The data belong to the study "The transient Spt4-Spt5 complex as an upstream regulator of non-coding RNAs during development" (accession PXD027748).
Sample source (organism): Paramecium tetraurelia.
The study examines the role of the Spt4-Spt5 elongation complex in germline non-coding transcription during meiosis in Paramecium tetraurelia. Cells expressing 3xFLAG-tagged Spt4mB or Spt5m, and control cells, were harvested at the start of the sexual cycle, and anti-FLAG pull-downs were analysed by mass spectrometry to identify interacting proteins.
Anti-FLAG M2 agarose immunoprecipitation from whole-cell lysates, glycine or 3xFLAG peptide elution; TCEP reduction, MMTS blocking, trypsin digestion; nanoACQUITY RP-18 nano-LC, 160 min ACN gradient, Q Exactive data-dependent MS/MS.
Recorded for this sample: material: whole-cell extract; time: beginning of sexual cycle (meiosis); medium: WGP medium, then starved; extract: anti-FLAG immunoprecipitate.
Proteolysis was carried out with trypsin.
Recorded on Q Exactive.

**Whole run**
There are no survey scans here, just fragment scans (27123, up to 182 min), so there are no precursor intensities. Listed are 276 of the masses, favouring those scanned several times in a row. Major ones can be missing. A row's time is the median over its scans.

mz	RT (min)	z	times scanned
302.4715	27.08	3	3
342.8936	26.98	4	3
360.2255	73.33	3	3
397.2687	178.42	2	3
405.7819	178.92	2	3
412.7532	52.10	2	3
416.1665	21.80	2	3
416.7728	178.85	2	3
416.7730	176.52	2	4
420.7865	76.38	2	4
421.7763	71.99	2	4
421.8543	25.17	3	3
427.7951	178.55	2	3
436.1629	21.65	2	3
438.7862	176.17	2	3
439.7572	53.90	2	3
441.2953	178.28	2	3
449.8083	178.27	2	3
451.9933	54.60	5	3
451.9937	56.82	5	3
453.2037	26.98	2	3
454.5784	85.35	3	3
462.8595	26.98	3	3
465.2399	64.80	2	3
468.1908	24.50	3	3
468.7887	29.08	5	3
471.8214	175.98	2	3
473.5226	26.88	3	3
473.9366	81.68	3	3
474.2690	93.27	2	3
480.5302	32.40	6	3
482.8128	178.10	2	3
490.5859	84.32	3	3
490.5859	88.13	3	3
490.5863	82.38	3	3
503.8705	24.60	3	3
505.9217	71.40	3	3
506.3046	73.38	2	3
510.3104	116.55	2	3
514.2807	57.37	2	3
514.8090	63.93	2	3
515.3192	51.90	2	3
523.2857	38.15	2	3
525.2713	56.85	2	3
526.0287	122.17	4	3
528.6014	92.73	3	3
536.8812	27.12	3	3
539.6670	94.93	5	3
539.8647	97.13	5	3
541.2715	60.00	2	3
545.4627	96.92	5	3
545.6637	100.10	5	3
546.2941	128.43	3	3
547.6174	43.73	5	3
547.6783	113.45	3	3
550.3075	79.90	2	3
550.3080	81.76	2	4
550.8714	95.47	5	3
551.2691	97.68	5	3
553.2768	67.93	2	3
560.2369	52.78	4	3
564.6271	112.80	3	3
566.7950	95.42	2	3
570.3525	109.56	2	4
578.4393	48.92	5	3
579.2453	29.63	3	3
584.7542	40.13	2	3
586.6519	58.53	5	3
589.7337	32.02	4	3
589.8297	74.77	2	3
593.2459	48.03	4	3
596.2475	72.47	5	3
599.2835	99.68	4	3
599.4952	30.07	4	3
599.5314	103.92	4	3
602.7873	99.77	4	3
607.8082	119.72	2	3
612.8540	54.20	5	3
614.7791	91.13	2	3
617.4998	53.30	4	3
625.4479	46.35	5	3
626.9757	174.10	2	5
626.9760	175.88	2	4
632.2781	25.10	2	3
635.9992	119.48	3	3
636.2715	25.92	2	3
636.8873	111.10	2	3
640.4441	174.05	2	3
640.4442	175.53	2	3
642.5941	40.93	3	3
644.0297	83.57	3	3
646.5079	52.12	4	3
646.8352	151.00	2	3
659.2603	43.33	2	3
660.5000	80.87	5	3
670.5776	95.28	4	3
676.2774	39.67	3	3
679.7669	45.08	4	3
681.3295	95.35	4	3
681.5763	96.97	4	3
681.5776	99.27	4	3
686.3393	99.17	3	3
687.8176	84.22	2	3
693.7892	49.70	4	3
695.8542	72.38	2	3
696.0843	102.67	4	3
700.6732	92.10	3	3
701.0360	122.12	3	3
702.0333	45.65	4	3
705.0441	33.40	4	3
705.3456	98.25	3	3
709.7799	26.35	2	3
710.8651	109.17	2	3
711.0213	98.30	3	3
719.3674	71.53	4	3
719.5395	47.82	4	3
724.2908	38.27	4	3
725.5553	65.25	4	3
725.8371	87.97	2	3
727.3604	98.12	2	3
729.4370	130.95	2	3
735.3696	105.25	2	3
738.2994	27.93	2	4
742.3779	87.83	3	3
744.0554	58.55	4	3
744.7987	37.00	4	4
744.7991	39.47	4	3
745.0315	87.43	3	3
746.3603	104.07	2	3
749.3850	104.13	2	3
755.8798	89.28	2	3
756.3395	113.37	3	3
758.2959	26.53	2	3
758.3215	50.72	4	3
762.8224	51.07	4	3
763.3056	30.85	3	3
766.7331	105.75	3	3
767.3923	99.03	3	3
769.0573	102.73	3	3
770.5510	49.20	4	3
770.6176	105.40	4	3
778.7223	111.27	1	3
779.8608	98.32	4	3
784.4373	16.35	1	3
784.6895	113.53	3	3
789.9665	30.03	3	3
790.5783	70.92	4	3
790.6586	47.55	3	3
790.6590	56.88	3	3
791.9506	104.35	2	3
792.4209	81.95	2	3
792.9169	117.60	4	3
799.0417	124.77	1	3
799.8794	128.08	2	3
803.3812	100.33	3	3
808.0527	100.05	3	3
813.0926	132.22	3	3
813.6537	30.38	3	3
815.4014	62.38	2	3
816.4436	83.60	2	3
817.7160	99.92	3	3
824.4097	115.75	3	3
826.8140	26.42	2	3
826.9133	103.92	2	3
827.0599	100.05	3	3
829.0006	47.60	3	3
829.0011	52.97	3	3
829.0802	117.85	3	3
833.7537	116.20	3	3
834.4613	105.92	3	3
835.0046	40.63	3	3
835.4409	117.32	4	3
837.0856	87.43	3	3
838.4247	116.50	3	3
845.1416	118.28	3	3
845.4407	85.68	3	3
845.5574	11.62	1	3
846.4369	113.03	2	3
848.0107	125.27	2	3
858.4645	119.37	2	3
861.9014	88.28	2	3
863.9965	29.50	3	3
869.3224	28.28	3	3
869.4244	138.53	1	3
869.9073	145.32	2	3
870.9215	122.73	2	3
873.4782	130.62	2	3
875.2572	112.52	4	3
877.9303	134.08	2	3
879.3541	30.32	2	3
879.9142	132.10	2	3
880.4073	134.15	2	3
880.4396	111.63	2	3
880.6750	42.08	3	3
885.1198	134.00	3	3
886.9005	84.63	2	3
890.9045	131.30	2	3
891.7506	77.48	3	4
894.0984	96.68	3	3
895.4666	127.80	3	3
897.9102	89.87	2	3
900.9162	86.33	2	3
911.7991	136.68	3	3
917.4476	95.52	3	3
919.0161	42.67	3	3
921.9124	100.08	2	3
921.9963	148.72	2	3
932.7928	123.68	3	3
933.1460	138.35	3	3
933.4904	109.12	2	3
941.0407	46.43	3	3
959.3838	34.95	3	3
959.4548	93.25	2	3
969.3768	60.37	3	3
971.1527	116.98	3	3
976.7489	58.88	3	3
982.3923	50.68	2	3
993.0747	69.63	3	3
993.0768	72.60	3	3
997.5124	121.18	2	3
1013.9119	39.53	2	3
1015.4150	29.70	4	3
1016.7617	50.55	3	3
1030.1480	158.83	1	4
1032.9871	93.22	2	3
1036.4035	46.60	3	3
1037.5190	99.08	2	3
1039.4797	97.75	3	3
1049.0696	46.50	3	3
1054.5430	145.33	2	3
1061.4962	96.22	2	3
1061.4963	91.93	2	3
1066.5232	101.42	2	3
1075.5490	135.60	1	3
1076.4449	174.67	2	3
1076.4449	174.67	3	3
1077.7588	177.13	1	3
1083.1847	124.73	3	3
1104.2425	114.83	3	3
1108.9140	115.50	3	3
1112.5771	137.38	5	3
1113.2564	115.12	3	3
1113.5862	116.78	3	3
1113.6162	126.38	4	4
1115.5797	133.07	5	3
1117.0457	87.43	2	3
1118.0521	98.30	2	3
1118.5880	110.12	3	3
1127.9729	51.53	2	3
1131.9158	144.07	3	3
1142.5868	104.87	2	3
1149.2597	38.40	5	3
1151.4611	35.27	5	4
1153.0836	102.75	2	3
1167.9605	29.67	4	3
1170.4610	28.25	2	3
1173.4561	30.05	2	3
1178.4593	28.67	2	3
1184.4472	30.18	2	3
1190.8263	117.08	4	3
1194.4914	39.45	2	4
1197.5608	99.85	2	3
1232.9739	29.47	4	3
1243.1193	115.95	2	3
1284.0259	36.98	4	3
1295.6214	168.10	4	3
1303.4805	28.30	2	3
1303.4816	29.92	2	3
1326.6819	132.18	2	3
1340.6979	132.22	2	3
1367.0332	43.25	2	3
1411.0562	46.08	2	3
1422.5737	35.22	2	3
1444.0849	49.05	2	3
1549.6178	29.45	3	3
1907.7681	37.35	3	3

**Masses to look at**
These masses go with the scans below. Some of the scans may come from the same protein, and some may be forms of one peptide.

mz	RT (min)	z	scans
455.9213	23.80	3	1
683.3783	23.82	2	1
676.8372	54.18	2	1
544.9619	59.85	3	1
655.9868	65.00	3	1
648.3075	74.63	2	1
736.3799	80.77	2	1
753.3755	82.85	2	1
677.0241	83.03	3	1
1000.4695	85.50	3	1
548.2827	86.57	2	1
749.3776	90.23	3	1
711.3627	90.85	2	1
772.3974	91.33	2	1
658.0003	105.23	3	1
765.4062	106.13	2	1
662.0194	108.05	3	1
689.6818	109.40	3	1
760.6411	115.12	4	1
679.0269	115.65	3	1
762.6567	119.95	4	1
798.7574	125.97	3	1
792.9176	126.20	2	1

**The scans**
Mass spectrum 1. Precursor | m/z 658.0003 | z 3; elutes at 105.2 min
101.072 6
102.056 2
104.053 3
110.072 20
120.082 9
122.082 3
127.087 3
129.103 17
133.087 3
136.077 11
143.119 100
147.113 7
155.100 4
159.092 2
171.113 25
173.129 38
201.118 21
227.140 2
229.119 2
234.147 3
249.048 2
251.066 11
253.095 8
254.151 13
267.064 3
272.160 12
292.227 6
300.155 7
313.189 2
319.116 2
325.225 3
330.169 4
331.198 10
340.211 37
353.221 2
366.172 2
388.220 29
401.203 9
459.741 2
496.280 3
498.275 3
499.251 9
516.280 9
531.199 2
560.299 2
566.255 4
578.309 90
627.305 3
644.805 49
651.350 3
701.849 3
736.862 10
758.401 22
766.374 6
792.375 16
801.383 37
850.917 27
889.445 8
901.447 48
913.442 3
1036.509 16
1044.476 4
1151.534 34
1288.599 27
Peak labels: [(101.072, "immonium Q"), (102.056, "immonium E"), (104.053, "immonium M"), (110.072, "immonium H"), (120.082, "immonium F"), (129.103, "y1-H2O"), (143.119, "a2"), (147.113, "y1"), (171.113, "b2"), (229.119, "int(VE)"), (234.147, "y2"), (253.095, "int(HD)"), (254.151, "b3-H2O"), (272.160, "b3"), (300.155, "int(VEA)"), (313.189, "y3-H2O"), (331.198, "y3"), (353.221, "b4-H2O"), (388.220, "y4"), (401.203, "int(TVEA)"), (459.741, "b9-H2O^2"), (498.275, "y5-H2O"), (499.251, "y5-NH3"), (516.280, "y5"), (531.199, "int(HDFM)"), (627.305, "y6-H2O"), (644.805, "y11^2"), (736.862, "y13^2"), (758.401, "y7"), (792.375, "y14-H2O^2"), (801.383, "y14^2"), (850.917, "y15^2"), (889.445, "y8"), (901.447, "y16^2"), (913.442, "b17^2"), (1036.509, "y9"), (1151.534, "y10"), (1288.599, "y11")]
Candidate peptides: {"GITVEALHDFMLEQGPSK": "99%"}
Source protein: glutamate--tRNA ligase (GSPATT00004780001, A0BIP1)

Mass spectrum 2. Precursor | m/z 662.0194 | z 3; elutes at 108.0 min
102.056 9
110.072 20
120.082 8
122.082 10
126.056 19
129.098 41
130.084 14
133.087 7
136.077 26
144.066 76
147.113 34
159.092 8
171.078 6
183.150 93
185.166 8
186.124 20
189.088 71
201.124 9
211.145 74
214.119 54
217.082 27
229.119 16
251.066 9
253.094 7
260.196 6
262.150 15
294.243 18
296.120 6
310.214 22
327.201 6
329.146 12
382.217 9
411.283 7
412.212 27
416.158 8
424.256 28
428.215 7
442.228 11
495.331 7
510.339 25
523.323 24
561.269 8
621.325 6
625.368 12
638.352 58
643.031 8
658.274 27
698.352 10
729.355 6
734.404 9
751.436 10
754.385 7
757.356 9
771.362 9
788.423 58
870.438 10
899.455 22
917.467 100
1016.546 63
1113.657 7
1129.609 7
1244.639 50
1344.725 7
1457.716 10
Peak labels: [(102.056, "immonium E"), (110.072, "immonium H"), (130.084, "y1-NH3"), (136.077, "immonium Y"), (147.113, "y1"), (189.088, "a2"), (217.082, "b2"), (260.196, "y2"), (296.120, "b3-H2O"), (310.214, "int(PIV)"), (327.201, "int(IVN)"), (329.146, "int(NVD)"), (416.158, "int(YDH)"), (424.256, "int(PIVN)"), (428.215, "int(VNVD)"), (442.228, "int(NVDL)"), (510.339, "y4"), (523.323, "int(PIVNV)"), (625.368, "y5"), (638.352, "int(PIVNVD)"), (788.423, "y6"), (899.455, "y7-H2O"), (917.467, "y7"), (1016.546, "y8"), (1129.609, "y9"), (1244.639, "y10")]
Candidate peptides: {"DTPIVNVDLVEYDHLIK isolated at M+1": "99%"}
Source protein: glutamate--tRNA ligase (GSPATT00004780001, A0BIP1)

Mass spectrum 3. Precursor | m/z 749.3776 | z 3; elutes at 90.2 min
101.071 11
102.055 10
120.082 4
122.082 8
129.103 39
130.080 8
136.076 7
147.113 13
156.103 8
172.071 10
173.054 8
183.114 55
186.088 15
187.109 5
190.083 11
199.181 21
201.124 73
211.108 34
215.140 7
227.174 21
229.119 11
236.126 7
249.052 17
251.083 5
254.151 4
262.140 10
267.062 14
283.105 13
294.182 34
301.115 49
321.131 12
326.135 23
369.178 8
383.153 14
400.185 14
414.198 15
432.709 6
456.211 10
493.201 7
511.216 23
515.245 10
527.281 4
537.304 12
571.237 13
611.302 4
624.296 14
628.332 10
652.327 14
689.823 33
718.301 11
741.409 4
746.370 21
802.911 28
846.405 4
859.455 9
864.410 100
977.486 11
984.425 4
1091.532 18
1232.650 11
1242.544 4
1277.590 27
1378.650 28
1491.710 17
Peak labels: [(101.071, "immonium Q"), (102.055, "a1"), (120.082, "immonium F"), (129.103, "y1-H2O"), (147.113, "y1"), (173.054, "int(DG)"), (186.088, "int(GQ)"), (199.181, "int(IL-CO)"), (201.124, "a2"), (211.108, "b2-H2O"), (215.140, "int(LT)"), (227.174, "int(IL)"), (229.119, "b2"), (294.182, "y2"), (301.115, "int(DGQ)"), (326.135, "b3-H2O"), (383.153, "b4-H2O"), (400.185, "int(VDGQ)"), (414.198, "int(DGQI)"), (432.709, "y7^2"), (456.211, "int(PDDK)"), (511.216, "b5-H2O"), (537.304, "y4"), (571.237, "int(PDDKD)"), (624.296, "b6-H2O"), (652.327, "y5"), (689.823, "y12^2"), (718.301, "int(PDDKDF)"), (746.370, "y13^2"), (802.911, "y14^2"), (846.405, "y7-H2O"), (859.455, "y15^2"), (864.410, "y7"), (977.486, "y8"), (1091.532, "y9"), (1277.590, "y11"), (1378.650, "y12"), (1491.710, "y13")]
Candidate peptides: {"EVDGQILLTGENLPDDKDFK": "99%"}
Source protein: glutamate--tRNA ligase (GSPATT00004780001, A0BIP1)

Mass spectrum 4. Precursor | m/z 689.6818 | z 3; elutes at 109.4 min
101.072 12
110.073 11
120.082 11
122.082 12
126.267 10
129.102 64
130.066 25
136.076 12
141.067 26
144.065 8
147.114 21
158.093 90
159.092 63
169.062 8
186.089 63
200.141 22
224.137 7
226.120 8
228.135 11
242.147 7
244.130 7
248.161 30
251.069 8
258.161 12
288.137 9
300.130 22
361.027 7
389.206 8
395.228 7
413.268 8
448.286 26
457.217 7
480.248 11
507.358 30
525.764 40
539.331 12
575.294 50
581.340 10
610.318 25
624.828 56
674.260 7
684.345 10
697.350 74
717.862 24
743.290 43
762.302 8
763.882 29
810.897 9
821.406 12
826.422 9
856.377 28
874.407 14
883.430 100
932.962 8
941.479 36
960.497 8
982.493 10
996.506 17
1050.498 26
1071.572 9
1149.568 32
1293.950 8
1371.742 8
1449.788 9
Peak labels: [(120.082, "immonium F"), (129.102, "y1-H2O"), (147.114, "y1"), (158.093, "a2"), (159.092, "immonium W"), (169.062, "b2-NH3"), (186.089, "b2"), (200.141, "int(NL-CO)"), (228.135, "int(NL)"), (242.147, "int(LQ)"), (244.130, "int(DK)"), (248.161, "y2"), (300.130, "b3"), (395.228, "y3"), (610.318, "y5"), (697.350, "y6"), (763.882, "y12^2"), (883.430, "y7"), (932.962, "y15-NH3^2"), (941.479, "y15^2"), (996.506, "y8")]
Candidate peptides: {"NANLQTWDKLWSTNFTK": "99%"}
Source protein: glutamate--tRNA ligase (GSPATT00004780001, A0BIP1)

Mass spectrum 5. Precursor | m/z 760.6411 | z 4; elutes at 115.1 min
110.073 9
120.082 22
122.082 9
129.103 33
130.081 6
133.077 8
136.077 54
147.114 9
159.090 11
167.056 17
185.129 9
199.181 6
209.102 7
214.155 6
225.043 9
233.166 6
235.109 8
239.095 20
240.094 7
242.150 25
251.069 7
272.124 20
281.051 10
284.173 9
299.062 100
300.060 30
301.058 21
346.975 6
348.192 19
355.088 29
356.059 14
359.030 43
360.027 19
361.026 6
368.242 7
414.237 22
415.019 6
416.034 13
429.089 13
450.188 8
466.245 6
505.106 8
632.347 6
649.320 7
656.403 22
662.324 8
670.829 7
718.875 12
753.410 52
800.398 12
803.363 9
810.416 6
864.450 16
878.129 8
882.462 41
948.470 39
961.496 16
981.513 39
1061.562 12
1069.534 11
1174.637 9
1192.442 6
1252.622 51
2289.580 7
Peak labels: [(110.073, "immonium H"), (120.082, "immonium F"), (129.103, "y1-H2O"), (136.077, "immonium Y"), (147.114, "y1"), (214.155, "a2"), (242.150, "b2"), (272.124, "int(GVD)"), (284.173, "y2"), (348.192, "int(YAI)"), (662.324, "b13-NH3^2"), (670.829, "b13^2"), (718.875, "y14^2"), (753.410, "y7"), (800.398, "y15^2"), (810.416, "b7"), (864.450, "y8-H2O"), (882.462, "y8"), (981.513, "y9"), (1069.534, "b10"), (1252.622, "y12")]
Candidate peptides: {"IQIGHNFTTGVDGVYAIGDVVEGPMLAHK isolated at M+1": "90%"}
Source protein: Dihydrolipoyl dehydrogenase (GSPATT00025706001, A0EDJ6)

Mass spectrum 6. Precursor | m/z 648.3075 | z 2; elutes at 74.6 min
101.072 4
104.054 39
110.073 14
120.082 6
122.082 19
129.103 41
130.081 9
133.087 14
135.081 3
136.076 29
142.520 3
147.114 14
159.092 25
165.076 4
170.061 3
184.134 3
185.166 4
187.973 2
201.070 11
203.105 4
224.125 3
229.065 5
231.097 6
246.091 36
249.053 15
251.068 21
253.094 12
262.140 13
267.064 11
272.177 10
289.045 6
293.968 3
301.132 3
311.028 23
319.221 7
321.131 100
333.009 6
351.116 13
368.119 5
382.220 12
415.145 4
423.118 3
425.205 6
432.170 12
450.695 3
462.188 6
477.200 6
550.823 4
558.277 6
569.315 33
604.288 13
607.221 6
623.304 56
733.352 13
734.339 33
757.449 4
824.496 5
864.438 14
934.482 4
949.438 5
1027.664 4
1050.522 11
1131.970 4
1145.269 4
Peak labels: [(101.072, "immonium Q"), (104.054, "immonium M"), (129.103, "y1-H2O"), (136.076, "immonium Y"), (147.114, "y1"), (159.092, "immonium W"), (229.065, "b2-NH3"), (246.091, "b2"), (262.140, "y2"), (415.145, "b3-NH3"), (425.205, "y3"), (432.170, "b3"), (477.200, "int(PTYD)"), (623.304, "y5"), (733.352, "y6-H2O"), (734.339, "y6-NH3"), (864.438, "y7"), (1050.522, "y8")]
Candidate peptides: {"MNWIQPTYDK": "99%"}
Source protein: SUMO-activating enzyme subunit (UBAX, Q2Q4G9)

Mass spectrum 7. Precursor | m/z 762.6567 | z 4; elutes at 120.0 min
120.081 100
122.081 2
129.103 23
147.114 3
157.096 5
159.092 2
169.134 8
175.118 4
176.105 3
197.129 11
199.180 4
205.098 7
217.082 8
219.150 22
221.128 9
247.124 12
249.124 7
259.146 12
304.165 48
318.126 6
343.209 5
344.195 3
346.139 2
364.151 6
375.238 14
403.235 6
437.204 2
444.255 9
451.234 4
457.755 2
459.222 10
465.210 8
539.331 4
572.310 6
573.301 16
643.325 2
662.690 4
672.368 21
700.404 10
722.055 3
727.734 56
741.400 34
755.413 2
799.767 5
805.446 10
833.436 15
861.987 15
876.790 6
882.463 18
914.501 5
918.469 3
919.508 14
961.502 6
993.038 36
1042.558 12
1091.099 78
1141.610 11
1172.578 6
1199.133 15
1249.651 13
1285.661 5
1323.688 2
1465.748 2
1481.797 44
Peak labels: [(120.081, "immonium F"), (129.103, "a2"), (157.096, "b2"), (169.134, "int(PV-CO)"), (175.118, "y1"), (197.129, "int(PV)"), (205.098, "int(GF)"), (217.082, "int(TD)"), (221.128, "int(FT-CO)"), (249.124, "int(FT)"), (304.165, "b3"), (318.126, "int(TDT)"), (343.209, "y3"), (344.195, "int(PVF)"), (346.139, "int(FTD-H2O)"), (364.151, "int(FTD)"), (375.238, "a4"), (403.235, "b4"), (444.255, "y4"), (451.234, "int(GFVF)"), (457.755, "y8^2"), (459.222, "int(PVFD)"), (572.310, "int(PVFDL)"), (573.301, "y5"), (672.368, "y6"), (700.404, "int(PVFDLK)"), (727.734, "y19^3"), (741.400, "y13^2"), (799.767, "y21^3"), (805.446, "y14^2"), (833.436, "y22^3"), (861.987, "y15^2"), (882.463, "y23^3"), (914.501, "y8"), (919.508, "y16^2"), (993.038, "y17^2"), (1042.558, "y18^2"), (1091.099, "y19^2"), (1141.610, "y20^2"), (1172.578, "y10"), (1199.133, "y21^2"), (1249.651, "y22^2"), (1285.661, "y11"), (1465.748, "y26-H2O^2"), (1481.797, "y13")]
Candidate peptides: {"VGFVFTDTPVFDLKPVIEENKVETPAR": "99%"}
Source protein: Large ribosomal subunit protein uL10-like insertion domain-containing protein (GSPATT00008297001, A0CM01)

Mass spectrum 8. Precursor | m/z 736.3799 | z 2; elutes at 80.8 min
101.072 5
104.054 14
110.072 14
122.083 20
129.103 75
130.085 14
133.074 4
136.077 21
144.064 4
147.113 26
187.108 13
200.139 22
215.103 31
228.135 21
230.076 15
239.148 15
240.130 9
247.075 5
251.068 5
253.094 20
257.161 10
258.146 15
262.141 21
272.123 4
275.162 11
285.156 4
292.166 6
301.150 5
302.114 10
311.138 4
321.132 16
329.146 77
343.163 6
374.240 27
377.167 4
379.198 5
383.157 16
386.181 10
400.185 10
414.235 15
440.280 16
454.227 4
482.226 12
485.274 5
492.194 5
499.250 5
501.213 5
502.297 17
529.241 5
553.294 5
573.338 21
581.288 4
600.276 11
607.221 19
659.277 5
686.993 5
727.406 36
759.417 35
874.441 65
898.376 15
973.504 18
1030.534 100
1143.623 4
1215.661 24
Peak labels: [(101.072, "immonium Q"), (129.103, "y1-H2O"), (130.085, "y1-NH3"), (147.113, "y1"), (187.108, "a2"), (200.139, "int(NL-CO)"), (215.103, "b2"), (228.135, "int(NL)"), (230.076, "int(DN)"), (257.161, "y2-H2O"), (258.146, "y2-NH3"), (272.123, "int(GVD)"), (285.156, "int(NLG)"), (301.150, "a3"), (302.114, "int(DW)"), (311.138, "b3-H2O"), (329.146, "b3"), (343.163, "int(DNL)"), (374.240, "y3"), (386.181, "int(WAQ)"), (400.185, "int(DNLG)"), (482.226, "b5-NH3"), (485.274, "y4-NH3"), (499.250, "b5"), (501.213, "int(DWAQ)"), (502.297, "y4"), (573.338, "y5"), (581.288, "b6-NH3"), (759.417, "y6"), (874.441, "y7"), (973.504, "y8"), (1030.534, "y9"), (1143.623, "y10")]
Candidate peptides: {"VDNLGVDWAQVQK": "99%"}
Source protein: Dihydrolipoyl dehydrogenase (GSPATT00025706001, A0EDJ6)

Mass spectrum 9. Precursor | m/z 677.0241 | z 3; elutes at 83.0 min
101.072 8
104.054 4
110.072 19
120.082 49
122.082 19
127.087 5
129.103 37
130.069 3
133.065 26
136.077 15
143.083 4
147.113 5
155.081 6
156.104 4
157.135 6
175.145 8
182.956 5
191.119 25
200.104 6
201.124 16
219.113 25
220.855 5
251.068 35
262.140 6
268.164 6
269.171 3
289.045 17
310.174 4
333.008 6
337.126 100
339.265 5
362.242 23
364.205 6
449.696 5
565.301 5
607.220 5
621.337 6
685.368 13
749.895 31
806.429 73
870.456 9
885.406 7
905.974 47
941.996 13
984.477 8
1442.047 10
Peak labels: [(101.072, "immonium Q"), (120.082, "immonium F"), (191.119, "a2"), (219.113, "b2"), (621.337, "y10^2"), (685.368, "y11^2"), (749.895, "y12^2"), (806.429, "y13^2"), (870.456, "y14^2"), (905.974, "y15^2")]
Candidate peptides: {"FAAQLEQLQENIAQNRR": "90%"}
Source protein: Trichocyst matrix protein T1-B (T1B, Q27180)

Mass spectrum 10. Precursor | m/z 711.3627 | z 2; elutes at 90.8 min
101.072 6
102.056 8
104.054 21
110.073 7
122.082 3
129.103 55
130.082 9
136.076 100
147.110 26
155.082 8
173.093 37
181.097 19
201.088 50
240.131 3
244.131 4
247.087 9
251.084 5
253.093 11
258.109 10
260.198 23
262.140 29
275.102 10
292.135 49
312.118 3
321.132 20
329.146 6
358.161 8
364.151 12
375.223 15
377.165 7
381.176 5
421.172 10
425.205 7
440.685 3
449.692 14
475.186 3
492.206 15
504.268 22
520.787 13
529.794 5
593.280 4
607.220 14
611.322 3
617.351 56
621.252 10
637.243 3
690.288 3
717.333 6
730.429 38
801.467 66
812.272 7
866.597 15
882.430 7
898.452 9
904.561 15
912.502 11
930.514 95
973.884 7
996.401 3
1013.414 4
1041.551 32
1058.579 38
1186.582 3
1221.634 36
Peak labels: [(101.072, "immonium Q"), (102.056, "immonium E"), (129.103, "y1-H2O"), (136.076, "immonium Y"), (147.110, "y1"), (173.093, "a2"), (201.088, "b2"), (258.109, "int(QE)"), (260.198, "y2"), (329.146, "int(QEA)"), (358.161, "int(LED)"), (364.151, "b3"), (375.223, "y3"), (421.172, "int(EYQ)"), (475.186, "b4-NH3"), (492.206, "b4"), (504.268, "y4"), (520.787, "y9-H2O^2"), (529.794, "y9^2"), (611.322, "y10^2"), (617.351, "y5"), (621.252, "b5"), (730.429, "y6"), (801.467, "y7"), (912.502, "y8-H2O"), (930.514, "y8"), (1041.551, "y9-NH3"), (1058.579, "y9"), (1221.634, "y10")]
Candidate peptides: {"AEYQEAILEDLK": "99%"}
Source protein: glutamate--tRNA ligase (GSPATT00004780001, A0BIP1)

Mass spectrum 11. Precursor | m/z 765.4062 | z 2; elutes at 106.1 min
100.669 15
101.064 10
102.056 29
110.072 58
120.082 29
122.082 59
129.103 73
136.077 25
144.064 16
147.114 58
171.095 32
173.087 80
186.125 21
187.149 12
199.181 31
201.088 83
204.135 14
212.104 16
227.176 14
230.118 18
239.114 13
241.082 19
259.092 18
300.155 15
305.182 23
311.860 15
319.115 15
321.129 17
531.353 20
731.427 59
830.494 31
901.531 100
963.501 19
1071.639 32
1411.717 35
Peak labels: [(102.056, "immonium E"), (129.103, "y1-H2O"), (147.114, "y1"), (186.125, "y2-H2O"), (201.088, "b2"), (204.135, "y2"), (300.155, "int(EGI)"), (305.182, "y3"), (531.353, "y5"), (731.427, "y7"), (830.494, "y8"), (901.531, "y9"), (1071.639, "y11")]
Candidate peptides: {"AEEEGIAVAEILTGK": "99%"}
Source protein: Dihydrolipoyl dehydrogenase (GSPATT00025706001, A0EDJ6)

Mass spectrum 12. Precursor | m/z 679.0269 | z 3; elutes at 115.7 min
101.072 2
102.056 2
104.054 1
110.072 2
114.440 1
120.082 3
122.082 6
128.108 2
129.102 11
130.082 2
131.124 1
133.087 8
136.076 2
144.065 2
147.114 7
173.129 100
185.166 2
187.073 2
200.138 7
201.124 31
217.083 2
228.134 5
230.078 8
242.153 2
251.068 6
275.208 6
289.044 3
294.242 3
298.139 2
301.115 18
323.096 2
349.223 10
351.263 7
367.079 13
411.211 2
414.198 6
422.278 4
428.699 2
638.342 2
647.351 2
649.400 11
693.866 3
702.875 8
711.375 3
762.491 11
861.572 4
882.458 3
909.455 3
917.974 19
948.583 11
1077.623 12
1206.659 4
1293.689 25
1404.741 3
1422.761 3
Peak labels: [(102.056, "immonium E"), (120.082, "immonium F"), (129.102, "y1-H2O"), (147.114, "y1"), (173.129, "a2"), (200.138, "int(NL-CO)"), (201.124, "b2"), (228.134, "int(NL)"), (230.078, "int(DN)"), (275.208, "y2"), (301.115, "int(ADN)"), (414.198, "int(LADN)"), (422.278, "y3"), (638.342, "y11-H2O^2"), (647.351, "y11^2"), (649.400, "y5"), (702.875, "y12-NH3^2"), (711.375, "y12^2"), (762.491, "y6"), (861.572, "y7"), (882.458, "y15^2"), (909.455, "y16-NH3^2"), (917.974, "y16^2"), (948.583, "y8"), (1077.623, "y9"), (1206.659, "y10"), (1293.689, "y11"), (1404.741, "y12-NH3")]
Candidate peptides: {"SLADNLQSEESVLNLFKK": "99%"}
Source protein: Uncharacterized protein (GSPATT00002249001, A0DGF3)

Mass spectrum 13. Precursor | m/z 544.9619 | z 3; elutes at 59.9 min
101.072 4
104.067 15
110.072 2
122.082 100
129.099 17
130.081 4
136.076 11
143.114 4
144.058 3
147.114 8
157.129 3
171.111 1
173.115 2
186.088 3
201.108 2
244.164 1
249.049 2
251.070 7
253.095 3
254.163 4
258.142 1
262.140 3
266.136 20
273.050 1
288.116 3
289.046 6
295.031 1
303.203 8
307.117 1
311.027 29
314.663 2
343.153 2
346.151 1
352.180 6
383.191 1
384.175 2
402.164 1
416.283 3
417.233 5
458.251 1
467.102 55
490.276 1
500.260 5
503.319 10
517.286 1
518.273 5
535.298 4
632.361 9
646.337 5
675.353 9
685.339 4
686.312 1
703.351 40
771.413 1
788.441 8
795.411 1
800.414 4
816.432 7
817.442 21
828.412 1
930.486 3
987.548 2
Peak labels: [(101.072, "immonium Q"), (136.076, "immonium Y"), (147.114, "y1"), (254.163, "b2"), (303.203, "y3"), (314.663, "b5-H2O^2"), (352.180, "b6^2"), (402.164, "int(NAES)"), (416.283, "y4"), (490.276, "a4"), (500.260, "b4-H2O"), (503.319, "y5"), (518.273, "b4"), (632.361, "y6"), (646.337, "b5"), (675.353, "a6"), (685.339, "b6-H2O"), (703.351, "b6"), (788.441, "a7"), (800.414, "y8-NH3"), (816.432, "b7"), (817.442, "y8"), (930.486, "b8"), (987.548, "y10")]
Candidate peptides: {"RPYTQGLNAESIGVK": "99%"}
Source protein: Dihydrolipoyl dehydrogenase (GSPATT00025706001, A0EDJ6)

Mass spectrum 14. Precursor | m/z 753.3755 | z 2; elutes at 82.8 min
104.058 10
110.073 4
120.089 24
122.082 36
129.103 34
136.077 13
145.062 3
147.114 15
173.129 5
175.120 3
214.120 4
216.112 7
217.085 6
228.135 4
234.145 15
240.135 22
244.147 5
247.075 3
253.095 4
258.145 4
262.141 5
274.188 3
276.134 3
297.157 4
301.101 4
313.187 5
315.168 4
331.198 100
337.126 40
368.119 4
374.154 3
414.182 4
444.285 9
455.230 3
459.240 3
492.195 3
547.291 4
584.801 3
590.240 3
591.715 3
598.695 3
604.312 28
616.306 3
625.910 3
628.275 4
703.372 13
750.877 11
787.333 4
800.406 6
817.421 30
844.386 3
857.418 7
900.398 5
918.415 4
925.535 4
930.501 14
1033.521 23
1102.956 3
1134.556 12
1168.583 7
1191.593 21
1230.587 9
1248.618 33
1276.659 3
Peak labels: [(129.103, "y1-H2O"), (145.062, "b2"), (147.114, "y1"), (214.120, "int(NV)"), (228.135, "int(LN)"), (234.145, "y2"), (240.135, "b3-H2O"), (258.145, "b3"), (297.157, "b4-H2O"), (313.187, "y3-H2O"), (315.168, "b4"), (331.198, "y3"), (444.285, "y4"), (455.230, "b6-H2O"), (547.291, "y5"), (604.312, "y6"), (616.306, "y13-NH3^2"), (703.372, "y7"), (800.406, "y8-NH3"), (817.421, "y8"), (930.501, "y9"), (1033.521, "y10"), (1134.556, "y11"), (1191.593, "y12"), (1230.587, "y13-H2O"), (1248.618, "y13")]
Candidate peptides: {"GSLGGTCLNVGCIPSK": "99%"}
Source protein: Dihydrolipoyl dehydrogenase (GSPATT00025706001, A0EDJ6)

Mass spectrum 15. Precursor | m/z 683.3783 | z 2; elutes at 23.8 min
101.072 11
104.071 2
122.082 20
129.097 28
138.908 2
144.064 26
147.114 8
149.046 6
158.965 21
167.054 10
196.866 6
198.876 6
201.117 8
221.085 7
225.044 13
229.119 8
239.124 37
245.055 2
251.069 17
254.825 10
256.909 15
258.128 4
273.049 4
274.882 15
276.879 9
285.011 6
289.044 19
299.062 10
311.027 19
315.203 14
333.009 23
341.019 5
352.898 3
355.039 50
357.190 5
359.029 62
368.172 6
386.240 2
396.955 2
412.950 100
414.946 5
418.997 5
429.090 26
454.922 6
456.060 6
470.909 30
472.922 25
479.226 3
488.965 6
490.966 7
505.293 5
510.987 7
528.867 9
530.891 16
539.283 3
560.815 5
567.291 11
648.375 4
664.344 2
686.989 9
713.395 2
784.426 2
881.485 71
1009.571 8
Peak labels: [(101.072, "immonium Q"), (147.114, "y1"), (229.119, "b2"), (315.203, "y3"), (386.240, "y4"), (505.293, "y10^2"), (560.815, "y11-NH3^2"), (713.395, "y7"), (784.426, "y8"), (881.485, "y9"), (1009.571, "y10")]
Candidate peptides: {"VEQKPAAQQAPAK": "90%"}
Source protein: Large ribosomal subunit protein uL10-like insertion domain-containing protein (GSPATT00008297001, A0CM01)

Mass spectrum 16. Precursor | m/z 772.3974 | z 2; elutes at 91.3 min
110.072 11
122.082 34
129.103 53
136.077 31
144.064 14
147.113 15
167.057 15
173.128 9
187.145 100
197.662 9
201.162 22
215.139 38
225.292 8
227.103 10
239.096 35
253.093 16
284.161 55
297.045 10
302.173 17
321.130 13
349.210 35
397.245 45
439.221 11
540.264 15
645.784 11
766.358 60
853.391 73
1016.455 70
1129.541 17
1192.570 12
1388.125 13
Peak labels: [(129.103, "y1-H2O"), (136.077, "immonium Y"), (147.113, "y1"), (187.145, "a2"), (215.139, "b2"), (227.103, "int(PE)"), (284.161, "b3-H2O"), (302.173, "b3"), (397.245, "b4-H2O"), (439.221, "y3"), (540.264, "y4"), (766.358, "y6"), (853.391, "y7"), (1016.455, "y8"), (1129.541, "y9")]
Candidate peptides: {"TLSLLYSPETYEK": "99%"}
Source protein: SUMO-activating enzyme subunit (UBAX, Q2Q4G9)

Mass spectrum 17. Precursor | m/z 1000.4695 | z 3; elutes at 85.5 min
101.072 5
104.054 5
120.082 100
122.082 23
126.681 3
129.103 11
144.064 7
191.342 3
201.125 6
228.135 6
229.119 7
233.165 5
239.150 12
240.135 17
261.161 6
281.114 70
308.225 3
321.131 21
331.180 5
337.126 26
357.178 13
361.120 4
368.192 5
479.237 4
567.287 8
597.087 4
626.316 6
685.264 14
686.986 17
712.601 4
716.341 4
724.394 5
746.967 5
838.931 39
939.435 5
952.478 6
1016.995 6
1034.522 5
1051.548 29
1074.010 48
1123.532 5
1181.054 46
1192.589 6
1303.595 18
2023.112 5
Peak labels: [(104.054, "immonium M"), (120.082, "immonium F"), (201.125, "a2"), (228.135, "int(GGL)"), (229.119, "b2"), (240.135, "int(PAA)"), (281.114, "y2"), (357.178, "b3"), (368.192, "int(PAAQ)"), (567.287, "int(PAAQQA)"), (685.264, "int(PEEDVD)"), (724.394, "b7"), (838.931, "b16^2"), (1034.522, "b10-NH3"), (1051.548, "b10"), (1074.010, "b20^2"), (1123.532, "b21^2"), (1181.054, "b22^2"), (1303.595, "b25^2")]
Candidate peptides: {"VEQKPAAQQAPAKAEEPEEDVDMGGLFD": "90%"}
Source protein: Large ribosomal subunit protein uL10-like insertion domain-containing protein (GSPATT00008297001, A0CM01)

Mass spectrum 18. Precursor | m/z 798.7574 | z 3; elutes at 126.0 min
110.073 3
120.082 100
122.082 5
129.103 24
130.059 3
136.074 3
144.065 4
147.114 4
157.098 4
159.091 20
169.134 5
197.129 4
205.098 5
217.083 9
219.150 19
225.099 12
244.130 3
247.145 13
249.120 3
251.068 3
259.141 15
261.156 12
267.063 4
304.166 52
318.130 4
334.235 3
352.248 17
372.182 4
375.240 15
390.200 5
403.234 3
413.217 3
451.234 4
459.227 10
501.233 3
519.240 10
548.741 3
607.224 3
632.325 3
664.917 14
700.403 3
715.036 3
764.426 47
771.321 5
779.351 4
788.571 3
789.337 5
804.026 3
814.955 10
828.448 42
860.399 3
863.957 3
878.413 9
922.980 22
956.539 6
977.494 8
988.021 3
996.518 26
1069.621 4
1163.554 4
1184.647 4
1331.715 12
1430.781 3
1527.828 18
Against scan 7, the neutral mass is about 653.35 Da lighter. Shared peaks include scan 7's b2, b3 and b4. Shifted by that mass, divided by the ion's charge: scan 7's y8 to 261.156 (y2 here), y10 to 519.240 (y4 here), y11 to 632.325 (y5 here), y13 to 828.448 (y7 here), y19^2 to 764.426 (y13^2 here).
Peak labels: [(120.082, "immonium F"), (129.103, "a2"), (147.114, "y1"), (157.098, "b2"), (169.134, "int(PV-CO)"), (197.129, "int(PV)"), (205.098, "int(GF)"), (217.083, "int(TD)"), (219.150, "int(FV-CO)"), (244.130, "y2-NH3"), (247.145, "int(FV)"), (261.156, "y2"), (304.166, "b3"), (318.130, "int(TDT)"), (372.182, "y3-H2O"), (375.240, "a4"), (390.200, "y3"), (403.234, "b4"), (451.234, "int(GFVF)"), (459.227, "int(PVFD)"), (501.233, "y4-H2O"), (519.240, "y4"), (632.325, "y5"), (700.403, "int(PVFDLK)"), (764.426, "y13^2"), (814.955, "y14^2"), (828.448, "y7"), (863.957, "y15-NH3^2"), (922.980, "y16^2"), (956.539, "y8"), (988.021, "y17-NH3^2"), (996.518, "y17^2"), (1069.621, "y9"), (1184.647, "y10"), (1331.715, "y11"), (1430.781, "y12"), (1527.828, "y13")]
Candidate peptides: {"VGFVFTDTPVFDLKPVIEENK": "99%"}
Source protein: Large ribosomal subunit protein uL10-like insertion domain-containing protein (GSPATT00008297001, A0CM01)

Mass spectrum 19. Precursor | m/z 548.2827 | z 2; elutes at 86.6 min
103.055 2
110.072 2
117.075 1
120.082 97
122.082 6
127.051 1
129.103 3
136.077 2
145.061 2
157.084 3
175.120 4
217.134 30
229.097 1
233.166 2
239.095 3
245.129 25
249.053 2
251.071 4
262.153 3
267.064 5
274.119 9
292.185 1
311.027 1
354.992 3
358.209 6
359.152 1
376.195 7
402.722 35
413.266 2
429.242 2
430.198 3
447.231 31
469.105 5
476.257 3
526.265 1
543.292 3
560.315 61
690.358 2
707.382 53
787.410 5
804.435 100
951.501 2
Peak labels: [(120.082, "immonium F"), (127.051, "b2-H2O"), (145.061, "b2"), (175.120, "y1"), (245.129, "y2-NH3"), (262.153, "y2"), (274.119, "b3-H2O"), (376.195, "y3"), (402.722, "y7^2"), (447.231, "y4"), (476.257, "y8^2"), (543.292, "y5-NH3"), (560.315, "y5"), (690.358, "y6-NH3"), (707.382, "y6"), (787.410, "y7-NH3"), (804.435, "y7"), (951.501, "y8")]
Candidate peptides: {"GSFPFLANSR": "99%"}
Source protein: Dihydrolipoyl dehydrogenase (GSPATT00025706001, A0EDJ6)

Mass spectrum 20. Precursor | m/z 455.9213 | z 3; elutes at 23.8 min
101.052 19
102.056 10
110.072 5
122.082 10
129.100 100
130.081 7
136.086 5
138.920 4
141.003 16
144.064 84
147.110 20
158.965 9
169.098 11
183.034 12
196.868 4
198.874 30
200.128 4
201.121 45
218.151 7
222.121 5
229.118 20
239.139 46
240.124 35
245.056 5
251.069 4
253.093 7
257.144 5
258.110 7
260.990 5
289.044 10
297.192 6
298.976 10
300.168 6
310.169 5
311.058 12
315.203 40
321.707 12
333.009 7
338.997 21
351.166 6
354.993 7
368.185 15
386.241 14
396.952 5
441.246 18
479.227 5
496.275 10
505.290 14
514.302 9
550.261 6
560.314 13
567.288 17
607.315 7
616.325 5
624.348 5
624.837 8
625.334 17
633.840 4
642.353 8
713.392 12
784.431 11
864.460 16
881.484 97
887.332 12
Same neutral mass as scan 15, in a different charge state and at about the same time. The peaks in common include scan 15's b2, y3, y4, y7, y8, y9 and y10^2.
Peak labels: [(102.056, "immonium E"), (201.121, "a2"), (218.151, "y2"), (229.118, "b2"), (297.192, "y3-H2O"), (315.203, "y3"), (386.241, "y4"), (441.246, "y9^2"), (505.290, "y10^2"), (514.302, "y5"), (567.288, "int(PAAQQA)"), (624.837, "y12-H2O^2"), (625.334, "y6-NH3"), (633.840, "y12^2"), (642.353, "y6"), (713.392, "y7"), (784.431, "y8"), (864.460, "y9-NH3"), (881.484, "y9")]
Candidate peptides: {"VEQKPAAQQAPAK": "99%"}
Source protein: Large ribosomal subunit protein uL10-like insertion domain-containing protein (GSPATT00008297001, A0CM01)

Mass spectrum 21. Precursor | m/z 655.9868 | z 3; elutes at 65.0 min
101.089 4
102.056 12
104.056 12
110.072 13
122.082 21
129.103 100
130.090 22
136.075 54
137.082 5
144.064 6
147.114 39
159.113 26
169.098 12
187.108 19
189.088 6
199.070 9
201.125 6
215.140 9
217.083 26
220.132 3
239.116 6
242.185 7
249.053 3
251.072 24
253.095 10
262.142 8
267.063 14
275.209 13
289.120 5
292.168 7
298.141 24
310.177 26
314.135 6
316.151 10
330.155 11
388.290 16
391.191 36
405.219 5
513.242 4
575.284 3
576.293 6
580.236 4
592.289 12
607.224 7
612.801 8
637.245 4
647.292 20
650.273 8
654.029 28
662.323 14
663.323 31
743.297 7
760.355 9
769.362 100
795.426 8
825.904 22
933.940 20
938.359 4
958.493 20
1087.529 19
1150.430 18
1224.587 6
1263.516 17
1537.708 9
Peak labels: [(102.056, "immonium E"), (110.072, "immonium H"), (129.103, "y1-H2O"), (136.075, "immonium Y"), (147.114, "y1"), (159.113, "a2"), (169.098, "b2-H2O"), (187.108, "b2"), (189.088, "int(SE-CO)"), (199.070, "int(SE-H2O)"), (217.083, "int(SE)"), (239.116, "int(TH)"), (242.185, "int(LK)"), (275.209, "y2"), (298.141, "b3-H2O"), (314.135, "int(PDT)"), (316.151, "b3"), (388.290, "y3"), (580.236, "int(PDTHE)"), (612.801, "y9^2"), (663.323, "y10^2"), (743.297, "int(PDTHEY)"), (760.355, "y12-H2O^2"), (769.362, "y12^2"), (795.426, "y6"), (825.904, "y13^2"), (933.940, "y15^2"), (958.493, "y7"), (1087.529, "y8"), (1224.587, "y9"), (1537.708, "y12")]
Candidate peptides: {"VSELPDTHEYYEDLKK": "99%"}
Source protein: Large ribosomal subunit protein uL10-like insertion domain-containing protein (GSPATT00008297001, A0CM01)

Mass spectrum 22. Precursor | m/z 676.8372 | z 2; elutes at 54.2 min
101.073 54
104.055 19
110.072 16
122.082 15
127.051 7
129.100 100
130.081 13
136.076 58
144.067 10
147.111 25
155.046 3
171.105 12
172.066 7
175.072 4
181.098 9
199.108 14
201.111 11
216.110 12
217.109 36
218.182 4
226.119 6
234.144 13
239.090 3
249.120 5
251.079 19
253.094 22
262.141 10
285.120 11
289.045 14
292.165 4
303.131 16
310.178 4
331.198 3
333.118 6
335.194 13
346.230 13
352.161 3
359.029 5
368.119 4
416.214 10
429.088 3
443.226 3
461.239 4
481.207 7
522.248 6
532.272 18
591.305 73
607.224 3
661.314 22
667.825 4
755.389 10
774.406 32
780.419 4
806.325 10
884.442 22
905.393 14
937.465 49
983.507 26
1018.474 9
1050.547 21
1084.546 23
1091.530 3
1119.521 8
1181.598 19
Peak labels: [(136.076, "immonium Y"), (147.111, "y1"), (175.072, "b2"), (285.120, "b3-H2O"), (303.131, "b3"), (416.214, "b4"), (443.226, "y4-H2O"), (461.239, "y4"), (532.272, "y5"), (661.314, "y6"), (667.825, "precursor-H2O^2"), (774.406, "y7"), (937.465, "y8"), (1050.547, "y9")]
Candidate peptides: {"SSQLYIEAQDAK": "98%"}
Source protein: glutamate--tRNA ligase (GSPATT00004780001, A0BIP1)

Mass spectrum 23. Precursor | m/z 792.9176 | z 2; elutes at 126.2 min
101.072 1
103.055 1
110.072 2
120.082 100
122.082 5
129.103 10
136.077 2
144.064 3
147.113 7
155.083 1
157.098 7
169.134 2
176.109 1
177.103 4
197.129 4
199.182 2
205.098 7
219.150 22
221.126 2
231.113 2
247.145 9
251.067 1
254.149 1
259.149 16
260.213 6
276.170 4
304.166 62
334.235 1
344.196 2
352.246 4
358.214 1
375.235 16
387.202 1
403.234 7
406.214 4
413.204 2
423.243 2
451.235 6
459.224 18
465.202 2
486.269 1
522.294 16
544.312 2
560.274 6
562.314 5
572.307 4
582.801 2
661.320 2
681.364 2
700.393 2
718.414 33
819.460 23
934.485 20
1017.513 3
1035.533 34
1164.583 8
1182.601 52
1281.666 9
Compared with scan 18, this peptide measures about 809.43 Da lighter. Recurring here: scan 18's b2, b3, b4 and y1. Moved by the same mass: that scan's y11 to 522.294 (y4 here), y13 to 718.414 (y6 here).
Peak labels: [(120.082, "immonium F"), (129.103, "a2"), (147.113, "y1"), (157.098, "b2"), (169.134, "int(PV-CO)"), (177.103, "int(GF-CO)"), (197.129, "int(PV)"), (205.098, "int(GF)"), (219.150, "int(FV-CO)"), (247.145, "int(FV)"), (276.170, "a3"), (304.166, "b3"), (344.196, "int(PVF)"), (403.234, "b4"), (413.204, "int(DTPV)"), (451.235, "int(GFVF)"), (459.224, "int(PVFD)"), (522.294, "y4"), (572.307, "int(PVFDL)"), (582.801, "y10-H2O^2"), (700.393, "y6-H2O"), (718.414, "y6"), (819.460, "y7"), (934.485, "y8"), (1017.513, "y9-H2O"), (1035.533, "y9"), (1164.583, "y10-H2O"), (1182.601, "y10"), (1281.666, "y11")]
Candidate peptides: {"VGFVFTDTPVFDLK": "99%"}
Source protein: Large ribosomal subunit protein uL10-like insertion domain-containing protein (GSPATT00008297001, A0CM01)

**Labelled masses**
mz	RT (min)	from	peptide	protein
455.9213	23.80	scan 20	VEQKPAAQQAPAK	Large ribosomal subunit protein uL10-like insertion domain-containing protein (A0CM01)
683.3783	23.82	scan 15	VEQKPAAQQAPAK	Large ribosomal subunit protein uL10-like insertion domain-containing protein (A0CM01)
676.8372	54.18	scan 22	SSQLYIEAQDAK	glutamate--tRNA ligase (A0BIP1)
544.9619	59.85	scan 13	RPYTQGLNAESIGVK	Dihydrolipoyl dehydrogenase (A0EDJ6)
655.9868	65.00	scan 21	VSELPDTHEYYEDLKK	Large ribosomal subunit protein uL10-like insertion domain-containing protein (A0CM01)
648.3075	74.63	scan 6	MNWIQPTYDK	UBAX
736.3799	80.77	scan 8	VDNLGVDWAQVQK	Dihydrolipoyl dehydrogenase (A0EDJ6)
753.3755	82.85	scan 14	GSLGGTCLNVGCIPSK	Dihydrolipoyl dehydrogenase (A0EDJ6)
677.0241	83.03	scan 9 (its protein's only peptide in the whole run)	FAAQLEQLQENIAQNRR	T1B (rests on one peptide)
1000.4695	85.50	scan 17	VEQKPAAQQAPAKAEEPEEDVDMGGLFD	Large ribosomal subunit protein uL10-like insertion domain-containing protein (A0CM01)
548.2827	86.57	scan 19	GSFPFLANSR	Dihydrolipoyl dehydrogenase (A0EDJ6)
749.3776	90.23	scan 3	EVDGQILLTGENLPDDKDFK	glutamate--tRNA ligase (A0BIP1)
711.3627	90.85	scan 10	AEYQEAILEDLK	glutamate--tRNA ligase (A0BIP1)
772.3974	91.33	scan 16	TLSLLYSPETYEK	UBAX
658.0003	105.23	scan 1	GITVEALHDFMLEQGPSK	glutamate--tRNA ligase (A0BIP1)
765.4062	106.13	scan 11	AEEEGIAVAEILTGK	Dihydrolipoyl dehydrogenase (A0EDJ6)
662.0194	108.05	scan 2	DTPIVNVDLVEYDHLIK isolated at M+1	glutamate--tRNA ligase (A0BIP1)
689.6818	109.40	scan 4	NANLQTWDKLWSTNFTK	glutamate--tRNA ligase (A0BIP1)
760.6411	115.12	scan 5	IQIGHNFTTGVDGVYAIGDVVEGPMLAHK isolated at M+1	Dihydrolipoyl dehydrogenase (A0EDJ6)
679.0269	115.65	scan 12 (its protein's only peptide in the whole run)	SLADNLQSEESVLNLFKK	Uncharacterized protein (A0DGF3) (rests on one peptide)
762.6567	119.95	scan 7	VGFVFTDTPVFDLKPVIEENKVETPAR	Large ribosomal subunit protein uL10-like insertion domain-containing protein (A0CM01)
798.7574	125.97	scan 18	VGFVFTDTPVFDLKPVIEENK	Large ribosomal subunit protein uL10-like insertion domain-containing protein (A0CM01)
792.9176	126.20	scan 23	VGFVFTDTPVFDLK	Large ribosomal subunit protein uL10-like insertion domain-containing protein (A0CM01)

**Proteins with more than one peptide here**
- Scans 1, 2, 3, 4, 10 and 22: 6 peptides of glutamate--tRNA ligase (GSPATT00004780001, A0BIP1). These scans cover residues 20-31, 237-271, 322-333, 356-375 and 386-402 of its 551 residues.
- Scans 5, 8, 11, 13, 14 and 19: 6 peptides of Dihydrolipoyl dehydrogenase (GSPATT00025706001, A0EDJ6). These scans cover residues 57-72, 95-107, 296-310, 317-360 and 399-408 of its 488 residues.
- Scans 6 and 16: 2 peptides of SUMO-activating enzyme subunit (UBAX, Q2Q4G9). These scans cover residues 4-16 and 408-417 of its 583 residues.
- Scans 7, 15, 17, 18, 20, 21 and 23: 6 peptides of Large ribosomal subunit protein uL10-like insertion domain-containing protein (GSPATT00008297001, A0CM01). These scans cover residues 53-68, 87-113 and 279-306 of its 306 residues.